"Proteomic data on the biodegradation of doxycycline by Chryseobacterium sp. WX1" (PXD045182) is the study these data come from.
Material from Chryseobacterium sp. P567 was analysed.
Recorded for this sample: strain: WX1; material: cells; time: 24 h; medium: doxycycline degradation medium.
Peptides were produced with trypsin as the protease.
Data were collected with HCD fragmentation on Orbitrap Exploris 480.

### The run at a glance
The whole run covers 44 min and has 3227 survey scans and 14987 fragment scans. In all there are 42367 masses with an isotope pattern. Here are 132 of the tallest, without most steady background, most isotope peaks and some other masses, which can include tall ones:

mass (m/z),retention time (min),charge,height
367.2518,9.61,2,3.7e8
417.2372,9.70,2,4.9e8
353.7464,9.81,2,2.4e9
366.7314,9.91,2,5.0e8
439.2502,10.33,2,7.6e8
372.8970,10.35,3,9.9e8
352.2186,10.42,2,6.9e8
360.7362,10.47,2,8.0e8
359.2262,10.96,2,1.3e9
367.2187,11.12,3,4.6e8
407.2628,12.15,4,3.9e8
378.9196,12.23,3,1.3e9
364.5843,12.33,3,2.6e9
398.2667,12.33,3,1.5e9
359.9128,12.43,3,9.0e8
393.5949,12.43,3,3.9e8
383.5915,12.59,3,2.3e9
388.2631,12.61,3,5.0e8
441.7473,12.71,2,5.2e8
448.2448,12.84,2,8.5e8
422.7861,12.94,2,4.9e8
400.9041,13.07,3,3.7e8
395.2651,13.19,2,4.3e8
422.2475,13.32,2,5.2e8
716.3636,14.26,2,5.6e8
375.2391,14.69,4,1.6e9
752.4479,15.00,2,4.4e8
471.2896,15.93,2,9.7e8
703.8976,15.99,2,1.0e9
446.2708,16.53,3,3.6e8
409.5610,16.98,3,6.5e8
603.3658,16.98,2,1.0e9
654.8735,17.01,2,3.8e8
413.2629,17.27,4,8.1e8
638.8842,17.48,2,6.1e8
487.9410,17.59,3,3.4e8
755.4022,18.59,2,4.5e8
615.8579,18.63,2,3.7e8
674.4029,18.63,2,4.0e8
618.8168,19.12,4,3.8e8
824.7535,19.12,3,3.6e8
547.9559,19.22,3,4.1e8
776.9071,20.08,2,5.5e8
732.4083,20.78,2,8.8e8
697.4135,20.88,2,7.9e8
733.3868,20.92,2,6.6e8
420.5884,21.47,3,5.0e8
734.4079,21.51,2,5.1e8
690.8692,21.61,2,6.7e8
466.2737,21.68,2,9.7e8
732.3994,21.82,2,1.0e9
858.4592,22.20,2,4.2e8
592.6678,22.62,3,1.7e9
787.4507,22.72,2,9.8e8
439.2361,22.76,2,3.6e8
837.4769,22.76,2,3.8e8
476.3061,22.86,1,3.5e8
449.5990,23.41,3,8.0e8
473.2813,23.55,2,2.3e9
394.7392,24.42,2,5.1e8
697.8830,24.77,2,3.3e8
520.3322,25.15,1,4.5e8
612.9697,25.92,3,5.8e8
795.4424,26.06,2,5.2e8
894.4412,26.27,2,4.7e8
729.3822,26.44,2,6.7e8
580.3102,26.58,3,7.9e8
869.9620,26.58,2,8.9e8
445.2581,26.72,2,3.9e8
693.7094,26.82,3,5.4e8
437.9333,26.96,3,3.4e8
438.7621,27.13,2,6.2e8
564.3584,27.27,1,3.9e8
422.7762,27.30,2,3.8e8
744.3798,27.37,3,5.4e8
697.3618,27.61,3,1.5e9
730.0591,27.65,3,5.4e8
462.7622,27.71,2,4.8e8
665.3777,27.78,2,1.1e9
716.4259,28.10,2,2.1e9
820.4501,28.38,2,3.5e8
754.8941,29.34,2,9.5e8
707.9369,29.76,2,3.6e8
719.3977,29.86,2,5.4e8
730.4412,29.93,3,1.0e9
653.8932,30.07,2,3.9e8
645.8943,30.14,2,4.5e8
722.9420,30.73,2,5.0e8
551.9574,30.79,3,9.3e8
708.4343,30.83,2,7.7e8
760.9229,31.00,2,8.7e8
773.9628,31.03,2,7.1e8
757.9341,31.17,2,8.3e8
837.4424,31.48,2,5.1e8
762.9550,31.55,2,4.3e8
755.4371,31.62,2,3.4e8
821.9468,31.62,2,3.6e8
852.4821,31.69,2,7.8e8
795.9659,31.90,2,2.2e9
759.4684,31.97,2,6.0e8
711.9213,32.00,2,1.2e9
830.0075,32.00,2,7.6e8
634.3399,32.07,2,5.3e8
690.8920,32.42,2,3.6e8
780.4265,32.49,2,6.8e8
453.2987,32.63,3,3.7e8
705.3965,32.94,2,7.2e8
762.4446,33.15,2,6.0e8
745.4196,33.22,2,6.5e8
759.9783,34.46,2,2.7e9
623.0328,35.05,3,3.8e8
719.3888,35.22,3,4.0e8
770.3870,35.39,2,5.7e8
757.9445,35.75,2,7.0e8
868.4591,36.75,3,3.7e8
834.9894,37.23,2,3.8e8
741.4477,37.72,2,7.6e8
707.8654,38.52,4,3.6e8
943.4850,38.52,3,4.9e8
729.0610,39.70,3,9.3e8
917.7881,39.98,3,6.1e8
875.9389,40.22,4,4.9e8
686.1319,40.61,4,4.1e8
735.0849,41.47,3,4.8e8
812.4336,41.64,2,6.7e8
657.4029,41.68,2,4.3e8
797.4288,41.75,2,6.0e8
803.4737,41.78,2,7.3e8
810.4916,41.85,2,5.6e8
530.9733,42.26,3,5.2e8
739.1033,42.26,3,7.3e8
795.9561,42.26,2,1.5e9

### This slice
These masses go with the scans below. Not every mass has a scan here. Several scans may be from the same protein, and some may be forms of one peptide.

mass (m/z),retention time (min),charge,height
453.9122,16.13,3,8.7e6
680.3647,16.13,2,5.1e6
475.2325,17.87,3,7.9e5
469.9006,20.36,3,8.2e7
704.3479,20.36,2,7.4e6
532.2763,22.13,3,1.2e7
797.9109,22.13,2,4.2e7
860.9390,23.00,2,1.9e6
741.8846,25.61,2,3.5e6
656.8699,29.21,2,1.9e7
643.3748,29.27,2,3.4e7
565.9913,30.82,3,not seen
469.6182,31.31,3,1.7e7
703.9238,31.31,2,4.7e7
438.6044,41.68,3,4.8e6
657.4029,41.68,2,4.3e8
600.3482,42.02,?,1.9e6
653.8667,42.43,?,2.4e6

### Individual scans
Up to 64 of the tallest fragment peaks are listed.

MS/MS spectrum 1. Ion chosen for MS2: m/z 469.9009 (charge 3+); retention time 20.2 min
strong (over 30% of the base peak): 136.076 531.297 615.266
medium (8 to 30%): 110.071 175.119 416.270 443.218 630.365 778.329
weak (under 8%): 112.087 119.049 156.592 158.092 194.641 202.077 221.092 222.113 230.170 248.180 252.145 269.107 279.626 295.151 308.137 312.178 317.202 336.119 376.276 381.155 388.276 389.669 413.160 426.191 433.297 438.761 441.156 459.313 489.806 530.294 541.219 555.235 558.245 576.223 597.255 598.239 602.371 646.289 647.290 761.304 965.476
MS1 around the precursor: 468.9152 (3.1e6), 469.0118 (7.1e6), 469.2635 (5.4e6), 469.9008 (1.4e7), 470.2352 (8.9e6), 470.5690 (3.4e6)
Matched peaks: 175.119: y1 | 312.178: y2 | 156.592: y2++ | 443.218: y3 | 222.113: y3++ | 558.245: y4 | 279.626: y4++ | 615.266: y5 | 308.137: y5++ | 778.329: y6 | 389.669: y6++ | 317.202: b1 | 416.270: b2 | 531.297: b3 | 630.365: b4 | 965.476: b7 | 158.092: y1-NH3 | 295.151: y2-NH3 | 426.191: y3-NH3 | 541.219: y4-NH3 | 597.255: y5-H2O | 598.239: y5-NH3 | 761.304: y6-NH3 | 381.155: y6-NH3++ | 388.276: a2 | 602.371: a4 | 221.092: int. YG | 269.107: int. MH | 336.119: int. YGD | 441.156: int. GDMH | 110.071: imm H | 112.087: imm R-NH3 | 136.076: imm Y | 230.170: whole tag
Possible peptides: {"[+229.1629]-SVDVYGDMHR": 0.99}

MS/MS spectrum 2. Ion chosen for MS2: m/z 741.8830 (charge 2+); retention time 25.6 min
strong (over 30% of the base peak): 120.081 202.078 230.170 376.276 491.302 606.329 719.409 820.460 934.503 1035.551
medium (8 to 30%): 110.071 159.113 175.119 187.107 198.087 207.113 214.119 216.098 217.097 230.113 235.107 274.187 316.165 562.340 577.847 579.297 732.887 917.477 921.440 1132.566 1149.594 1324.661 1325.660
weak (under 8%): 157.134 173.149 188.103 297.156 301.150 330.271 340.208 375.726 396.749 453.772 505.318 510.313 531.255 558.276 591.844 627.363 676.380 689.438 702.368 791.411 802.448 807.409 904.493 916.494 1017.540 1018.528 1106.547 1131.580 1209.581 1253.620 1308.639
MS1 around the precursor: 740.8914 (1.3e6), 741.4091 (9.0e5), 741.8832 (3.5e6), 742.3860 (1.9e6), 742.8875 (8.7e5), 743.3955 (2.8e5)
Matched peaks: 376.276: y1 | 491.302: y2 | 606.329: y3 | 719.409: y4 | 820.460: y5 | 934.503: y6 | 1035.551: y7 | 1149.594: y8 | 235.107: b2 | 802.448: y5-H2O | 916.494: y6-H2O | 917.477: y6-NH3 | 1017.540: y7-H2O | 1018.528: y7-NH3 | 1131.580: y8-H2O | 1132.566: y8-NH3 | 217.097: b2-H2O | 316.165: b3-H2O | 531.255: b5-H2O | 207.113: a2 | 159.113: int. SV-CO | 187.107: int. SV | 188.103: int. NT-CO | 198.087: int. NT-H2O | 214.119: int. VN | 216.098: int. NT | 301.150: int. SVN | 120.081: imm F | 230.170: whole tag
Possible peptides: {"FSVNTNTLDDK[+229.1629]": 0.99}

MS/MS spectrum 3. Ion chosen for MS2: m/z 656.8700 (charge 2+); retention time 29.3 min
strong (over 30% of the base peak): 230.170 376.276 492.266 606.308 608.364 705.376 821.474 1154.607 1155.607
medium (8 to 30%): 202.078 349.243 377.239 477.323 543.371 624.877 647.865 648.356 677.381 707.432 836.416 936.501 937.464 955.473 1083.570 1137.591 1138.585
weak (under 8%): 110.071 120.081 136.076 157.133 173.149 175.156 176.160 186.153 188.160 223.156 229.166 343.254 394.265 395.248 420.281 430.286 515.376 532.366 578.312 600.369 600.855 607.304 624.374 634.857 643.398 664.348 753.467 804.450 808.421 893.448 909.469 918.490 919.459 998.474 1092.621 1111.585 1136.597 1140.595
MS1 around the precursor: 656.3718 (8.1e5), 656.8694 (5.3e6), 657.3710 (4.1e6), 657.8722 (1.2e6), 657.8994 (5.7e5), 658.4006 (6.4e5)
Matched peaks: 376.276: y1 | 477.323: y2 | 608.364: y3 | 707.432: y4 | 821.474: y5 | 936.501: y6 | 377.239: b1 | 492.266: b2 | 606.308: b3 | 705.376: b4 | 836.416: b5 | 937.464: b6 | 804.450: y5-NH3 | 918.490: y6-H2O | 919.459: b6-H2O | 349.243: a1 | 578.312: a3 | 677.381: a4 | 808.421: a5 | 909.469: a6 | 647.865: precursor-H2O++ | 648.356: precursor-NH3++ | 120.081: imm F | 230.170: whole tag
Possible peptides: {"[+229.1629]-FDNVMTK[+229.1629]": 0.99}

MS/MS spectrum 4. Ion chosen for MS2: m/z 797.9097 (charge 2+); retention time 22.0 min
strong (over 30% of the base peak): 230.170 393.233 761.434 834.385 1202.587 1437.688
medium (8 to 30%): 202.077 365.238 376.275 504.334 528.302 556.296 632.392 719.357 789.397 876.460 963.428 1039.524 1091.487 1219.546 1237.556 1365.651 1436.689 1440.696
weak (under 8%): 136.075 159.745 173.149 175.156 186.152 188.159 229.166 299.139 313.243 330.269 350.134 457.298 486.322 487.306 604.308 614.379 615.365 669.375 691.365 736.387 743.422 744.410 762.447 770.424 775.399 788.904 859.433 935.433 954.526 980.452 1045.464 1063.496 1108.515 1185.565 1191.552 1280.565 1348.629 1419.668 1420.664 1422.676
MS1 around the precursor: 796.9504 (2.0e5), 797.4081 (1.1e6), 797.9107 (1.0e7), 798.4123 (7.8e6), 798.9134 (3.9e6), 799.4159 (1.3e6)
Matched peaks: 376.275: y1 | 504.334: y2 | 632.392: y3 | 761.434: y4 | 876.460: y5 | 1039.524: y6 | 1202.587: y7 | 393.233: b1 | 556.296: b2 | 719.357: b3 | 834.385: b4 | 963.428: b5 | 1091.487: b6 | 1219.546: b7 | 486.322: y2-H2O | 487.306: y2-NH3 | 614.379: y3-H2O | 615.365: y3-NH3 | 743.422: y4-H2O | 744.410: y4-NH3 | 859.433: y5-NH3 | 1185.565: y7-NH3 | 365.238: a1 | 528.302: a2 | 691.365: a3 | 935.433: a5 | 1063.496: a6 | 1191.552: a7 | 788.904: precursor-H2O++ | 789.397: precursor-NH3++ | 136.075: imm Y | 230.170: whole tag
Possible peptides: {"[+229.1629]-YYYDEQQK[+229.1629]": 0.99}

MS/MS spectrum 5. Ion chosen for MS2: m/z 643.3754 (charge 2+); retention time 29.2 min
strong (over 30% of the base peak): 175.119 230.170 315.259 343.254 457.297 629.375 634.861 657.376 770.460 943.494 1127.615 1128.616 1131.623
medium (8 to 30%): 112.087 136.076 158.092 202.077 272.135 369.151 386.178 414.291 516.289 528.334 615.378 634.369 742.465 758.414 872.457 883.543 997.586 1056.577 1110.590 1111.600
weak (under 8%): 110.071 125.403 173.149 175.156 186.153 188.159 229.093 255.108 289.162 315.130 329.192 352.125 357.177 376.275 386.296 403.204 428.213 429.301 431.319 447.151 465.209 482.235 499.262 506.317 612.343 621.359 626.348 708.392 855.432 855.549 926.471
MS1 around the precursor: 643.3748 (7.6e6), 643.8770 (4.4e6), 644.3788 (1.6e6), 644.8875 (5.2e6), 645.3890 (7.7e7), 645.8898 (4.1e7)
Matched peaks: 175.119: y1 | 289.162: y2 | 403.204: y3 | 516.289: y4 | 629.375: y5 | 758.414: y6 | 872.457: y7 | 943.494: y8 | 343.254: b1 | 414.291: b2 | 528.334: b3 | 657.376: b4 | 770.460: b5 | 883.543: b6 | 997.586: b7 | 158.092: y1-NH3 | 272.135: y2-NH3 | 386.178: y3-NH3 | 499.262: y4-NH3 | 612.343: y5-NH3 | 855.432: y7-NH3 | 926.471: y8-NH3 | 315.259: a1 | 386.296: a2 | 742.465: a5 | 855.549: a6 | 634.369: precursor-H2O++ | 634.861: precursor-NH3++ | 229.093: int. NN | 315.130: int. ANE | 357.177: int. NEL | 428.213: int. ANEL | 112.087: imm R-NH3 | 230.170: whole tag
Possible peptides: {"[+229.1629]-IANELLNNR": 0.99}

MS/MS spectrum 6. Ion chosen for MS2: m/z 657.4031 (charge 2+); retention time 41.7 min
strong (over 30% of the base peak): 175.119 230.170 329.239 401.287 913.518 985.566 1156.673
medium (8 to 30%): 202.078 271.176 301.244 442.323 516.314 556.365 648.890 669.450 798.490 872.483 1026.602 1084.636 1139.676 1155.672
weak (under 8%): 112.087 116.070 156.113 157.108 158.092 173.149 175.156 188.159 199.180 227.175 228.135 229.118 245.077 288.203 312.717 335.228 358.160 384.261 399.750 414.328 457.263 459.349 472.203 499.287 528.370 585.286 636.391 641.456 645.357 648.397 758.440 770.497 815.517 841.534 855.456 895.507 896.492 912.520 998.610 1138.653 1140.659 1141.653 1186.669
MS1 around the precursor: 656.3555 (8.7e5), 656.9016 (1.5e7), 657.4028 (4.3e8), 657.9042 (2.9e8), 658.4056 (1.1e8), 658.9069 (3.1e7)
Matched peaks: 175.119: y1 | 288.203: y2 | 401.287: y3 | 516.314: y4 | 645.357: y5 | 758.440: y6 | 872.483: y7 | 985.566: y8 | 329.239: b1 | 442.323: b2 | 556.365: b3 | 669.450: b4 | 798.490: b5 | 913.518: b6 | 1026.602: b7 | 1139.676: b8 | 157.108: y1-H2O | 158.092: y1-NH3 | 271.176: y2-NH3 | 384.261: y3-NH3 | 499.287: y4-NH3 | 855.456: y7-NH3 | 895.507: b6-H2O | 896.492: b6-NH3 | 301.244: a1 | 414.328: a2 | 528.370: a3 | 641.456: a4 | 770.497: a5 | 998.610: a7 | 648.397: precursor-H2O++ | 648.890: precursor-NH3++ | 199.180: int. II-CO | 227.175: int. II | 228.135: int. LN | 229.118: int. DI | 245.077: int. ED | 358.160: int. LED | 472.203: int. NLED | 112.087: imm R-NH3 | 230.170: whole tag
Possible peptides: {"[+229.1629]-VLNLEDIIR": 0.99}

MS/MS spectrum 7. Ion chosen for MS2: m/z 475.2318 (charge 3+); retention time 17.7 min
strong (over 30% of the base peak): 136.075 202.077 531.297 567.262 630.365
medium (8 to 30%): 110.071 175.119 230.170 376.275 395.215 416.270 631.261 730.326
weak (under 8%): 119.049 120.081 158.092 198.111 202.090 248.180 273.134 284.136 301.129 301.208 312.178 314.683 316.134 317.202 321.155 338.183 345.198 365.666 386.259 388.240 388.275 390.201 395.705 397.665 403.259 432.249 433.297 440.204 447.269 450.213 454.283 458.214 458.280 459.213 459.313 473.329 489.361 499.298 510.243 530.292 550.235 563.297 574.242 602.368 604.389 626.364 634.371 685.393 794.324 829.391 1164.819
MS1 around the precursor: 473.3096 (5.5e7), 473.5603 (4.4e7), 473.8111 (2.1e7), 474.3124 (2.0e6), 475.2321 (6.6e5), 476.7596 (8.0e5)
Relative to scan 1, this peptide measures about 15.99 Da heavier. The peaks in common include that scan's b1, b2, b3, b4, y1 and y2. Moved by the same mass, divided by the ion's charge: that scan's y3 to 459.213, y4 to 574.242, y5 to 631.261, y5++ to 316.134, y6 to 794.324.
Matched peaks: 175.119: y1 | 312.178: y2 | 459.213: y3 | 574.242: y4 | 631.261: y5 | 316.134: y5++ | 794.324: y6 | 397.665: y6++ | 317.202: b1 | 416.270: b2 | 531.297: b3 | 630.365: b4 | 158.092: y1-NH3 | 395.215: y3-CH4SO | 510.243: y4-CH4SO | 567.262: y5-CH4SO | 284.136: y5-CH4SO++ | 730.326: y6-CH4SO | 365.666: y6-CH4SO++ | 829.391: y7-CH4SO | 388.275: a2 | 602.368: a4 | 110.071: imm H | 136.075: imm Y | 230.170: whole tag
Possible peptides: {"[+229.1629]-SVDVYGDM[+15.9949]HR": 0.99}

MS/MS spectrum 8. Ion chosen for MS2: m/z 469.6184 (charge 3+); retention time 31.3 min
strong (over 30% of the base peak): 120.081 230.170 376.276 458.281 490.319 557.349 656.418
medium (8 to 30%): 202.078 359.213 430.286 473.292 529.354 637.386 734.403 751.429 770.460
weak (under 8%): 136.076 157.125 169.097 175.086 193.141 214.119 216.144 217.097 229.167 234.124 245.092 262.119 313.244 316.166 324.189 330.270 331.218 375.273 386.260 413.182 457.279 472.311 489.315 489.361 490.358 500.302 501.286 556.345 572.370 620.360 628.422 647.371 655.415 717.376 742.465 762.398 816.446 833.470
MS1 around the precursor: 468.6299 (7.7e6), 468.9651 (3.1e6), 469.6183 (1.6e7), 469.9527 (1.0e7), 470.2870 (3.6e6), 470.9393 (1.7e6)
Matched peaks: 376.276: y1 | 490.319: y2 | 637.386: y3 | 751.429: y4 | 359.213: b1 | 458.281: b2 | 557.349: b3 | 656.418: b4 | 770.460: b5 | 472.311: y2-H2O | 473.292: y2-NH3 | 620.360: y3-NH3 | 734.403: y4-NH3 | 833.470: y5-NH3 | 331.218: a1 | 430.286: a2 | 529.354: a3 | 628.422: a4 | 742.465: a5 | 214.119: int. VN | 234.124: int. NF-CO | 262.119: int. NF | 120.081: imm F | 230.170: whole tag
Possible peptides: {"[+229.1629]-EVVVNFNK[+229.1629]": 0.99}

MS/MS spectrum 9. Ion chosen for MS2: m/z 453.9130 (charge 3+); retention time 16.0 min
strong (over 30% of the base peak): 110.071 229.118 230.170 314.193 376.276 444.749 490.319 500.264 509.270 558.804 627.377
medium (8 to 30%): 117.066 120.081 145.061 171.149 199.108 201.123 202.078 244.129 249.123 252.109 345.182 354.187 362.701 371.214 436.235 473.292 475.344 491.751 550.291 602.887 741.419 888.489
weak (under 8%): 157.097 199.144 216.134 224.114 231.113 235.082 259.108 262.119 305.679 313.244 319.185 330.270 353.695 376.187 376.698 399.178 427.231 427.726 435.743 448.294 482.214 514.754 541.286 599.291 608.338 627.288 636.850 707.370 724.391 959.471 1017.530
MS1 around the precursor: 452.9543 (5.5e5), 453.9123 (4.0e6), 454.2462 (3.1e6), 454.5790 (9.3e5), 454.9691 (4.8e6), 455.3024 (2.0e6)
Matched peaks: 376.276: y1 | 490.319: y2 | 627.377: y3 | 314.193: y3++ | 741.419: y4 | 371.214: y4++ | 888.489: y5 | 444.749: y5++ | 1017.530: y6 | 509.270: y6++ | 558.804: y7++ | 608.338: y8++ | 636.850: y9++ | 145.061: b2 | 244.129: b3 | 473.292: y2-NH3 | 305.679: y3-NH3++ | 724.391: y4-NH3 | 362.701: y4-NH3++ | 436.235: y5-NH3++ | 500.264: y6-H2O++ | 550.291: y7-NH3++ | 117.066: a2 | 216.134: a3 | 157.097: int. GV | 171.149: int. VV-CO | 199.144: int. VV | 201.123: int. VE-CO | 224.114: int. NH-CO | 229.118: int. VE | 252.109: int. NH | 262.119: int. FN | 376.187: int. VEF | 399.178: int. FNH | 110.071: imm H | 120.081: imm F | 230.170: whole tag
Possible peptides: {"SGVVEFNHNK[+229.1629]": 0.99}

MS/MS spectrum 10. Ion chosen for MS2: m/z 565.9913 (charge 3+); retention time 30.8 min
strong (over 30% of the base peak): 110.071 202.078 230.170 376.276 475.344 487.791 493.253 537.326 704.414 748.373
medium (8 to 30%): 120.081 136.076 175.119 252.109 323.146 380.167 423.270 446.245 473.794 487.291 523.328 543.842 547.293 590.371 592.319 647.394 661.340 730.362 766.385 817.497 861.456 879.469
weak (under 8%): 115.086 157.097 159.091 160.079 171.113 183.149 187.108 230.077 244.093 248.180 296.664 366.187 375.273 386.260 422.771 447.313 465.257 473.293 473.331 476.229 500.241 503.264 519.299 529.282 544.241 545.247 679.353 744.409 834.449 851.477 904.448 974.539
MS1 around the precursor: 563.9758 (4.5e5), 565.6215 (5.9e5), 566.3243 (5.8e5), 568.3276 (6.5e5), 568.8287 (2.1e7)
Matched peaks: 376.276: y1 | 475.344: y2 | 590.371: y3 | 647.394: y4 | 704.414: y5 | 817.497: y6 | 252.109: b2 | 323.146: b3 | 380.167: b4 | 493.253: b5 | 592.319: b6 | 296.664: b6++ | 679.353: b7 | 766.385: b8 | 879.469: b9 | 476.229: b5-NH3 | 661.340: b7-H2O | 748.373: b8-H2O | 861.456: b9-H2O | 974.539: b10-H2O | 465.257: a5 | 851.477: a9 | 171.113: int. GI | 187.108: int. VS | 230.077: int. GGD | 110.071: imm H | 230.170: whole tag
Possible peptides: {"NHAGIVSSLIGGDVK[+229.1629]": 0.99}

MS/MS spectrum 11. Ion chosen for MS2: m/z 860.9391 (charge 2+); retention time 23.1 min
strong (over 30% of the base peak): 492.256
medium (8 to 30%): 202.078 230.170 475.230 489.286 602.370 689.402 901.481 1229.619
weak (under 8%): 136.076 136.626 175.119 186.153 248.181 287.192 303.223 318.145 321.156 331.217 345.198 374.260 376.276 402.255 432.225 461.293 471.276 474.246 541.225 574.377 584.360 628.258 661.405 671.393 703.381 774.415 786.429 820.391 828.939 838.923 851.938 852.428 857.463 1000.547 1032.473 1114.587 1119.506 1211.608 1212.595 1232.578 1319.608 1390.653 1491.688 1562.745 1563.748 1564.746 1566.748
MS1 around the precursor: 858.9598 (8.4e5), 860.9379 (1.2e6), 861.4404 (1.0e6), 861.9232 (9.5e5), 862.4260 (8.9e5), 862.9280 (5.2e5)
Matched peaks: 175.119: y1 | 492.256: y4 | 820.391: y7 | 1032.473: y9 | 1119.506: y10 | 1232.578: y11 | 1390.653: y13 | 331.217: b1 | 402.255: b2 | 489.286: b3 | 602.370: b4 | 689.402: b5 | 901.481: b7 | 1000.547: b8 | 1114.587: b9 | 1229.619: b10 | 321.156: y2-NH3 | 474.246: y4-H2O | 475.230: y4-NH3 | 471.276: b3-H2O | 584.360: b4-H2O | 671.393: b5-H2O | 1211.608: b10-H2O | 1212.595: b10-NH3 | 303.223: a1 | 374.260: a2 | 461.293: a3 | 574.377: a4 | 661.405: a5 | 851.938: precursor-H2O++ | 852.428: precursor-NH3++ | 318.145: int. PGY | 541.225: int. PDVND | 136.076: imm Y | 230.170: whole tag
Possible peptides: {"[+229.1629]-TASLSPDVNDPGYR": 0.99}

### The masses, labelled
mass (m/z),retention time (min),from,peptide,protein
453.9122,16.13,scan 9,SGVVEFNHNK[+229.1629],F0F1 ATP synthase subunit epsilon (A0A411DN04)
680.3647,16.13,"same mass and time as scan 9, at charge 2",SGVVEFNHNK[+229.1629],F0F1 ATP synthase subunit epsilon (A0A411DN04)
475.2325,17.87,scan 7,[+229.1629]-SVDVYGDM[+15.9949]HR,Glycosyltransferase (A0A411DN08)
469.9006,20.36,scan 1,[+229.1629]-SVDVYGDMHR,Glycosyltransferase (A0A411DN08)
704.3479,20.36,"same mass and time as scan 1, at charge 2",[+229.1629]-SVDVYGDMHR,Glycosyltransferase (A0A411DN08)
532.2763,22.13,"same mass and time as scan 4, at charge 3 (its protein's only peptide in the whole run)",[+229.1629]-YYYDEQQK[+229.1629],DUF4294 domain-containing protein (A0A411DTA9) (rests on one peptide)
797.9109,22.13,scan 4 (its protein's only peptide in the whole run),[+229.1629]-YYYDEQQK[+229.1629],DUF4294 domain-containing protein (A0A411DTA9) (rests on one peptide)
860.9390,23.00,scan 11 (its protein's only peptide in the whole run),[+229.1629]-TASLSPDVNDPGYR,Methionine synthase (A0A4U8VNU1) (rests on one peptide)
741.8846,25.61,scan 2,FSVNTNTLDDK[+229.1629],gltX
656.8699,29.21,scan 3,[+229.1629]-FDNVMTK[+229.1629],Glycosyltransferase (A0A411DN08)
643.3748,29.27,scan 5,[+229.1629]-IANELLNNR,MarR family transcriptional regulator (A0A0N0ZWX0)
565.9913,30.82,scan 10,NHAGIVSSLIGGDVK[+229.1629],F0F1 ATP synthase subunit epsilon (A0A411DN04)
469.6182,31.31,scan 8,[+229.1629]-EVVVNFNK[+229.1629],MarR family transcriptional regulator (A0A0N0ZWX0)
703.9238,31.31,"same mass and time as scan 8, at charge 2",[+229.1629]-EVVVNFNK[+229.1629],MarR family transcriptional regulator (A0A0N0ZWX0)
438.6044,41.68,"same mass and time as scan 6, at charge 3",[+229.1629]-VLNLEDIIR,gltX
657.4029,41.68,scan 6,[+229.1629]-VLNLEDIIR,gltX
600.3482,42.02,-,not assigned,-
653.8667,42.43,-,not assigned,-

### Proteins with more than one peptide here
- Scans 1, 3 and 7: 2 peptides of Glycosyltransferase (EU348_11395, A0A411DN08, Chryseobacterium indologenes). These scans cover residues 125-131 and 167-176 of its 316 residues.
- Scans 2 and 6: 2 peptides of Glutamate--tRNA ligase (gltX, A0A411DTX1, Chryseobacterium indologenes). These scans cover residues 170-178 and 181-191 of its 502 residues.
- Scans 5 and 8: 2 peptides of MarR family transcriptional regulator (AOB46_11060, A0A0N0ZWX0, Chryseobacterium indologenes). These scans cover residues 110-117 and 141-149 of its 150 residues.
- Scans 9 and 10: 2 peptides of F0F1 ATP synthase subunit epsilon (EU348_11315, A0A411DN04, Chryseobacterium indologenes). These scans cover residues 34-48 and 78-87 of its 93 residues.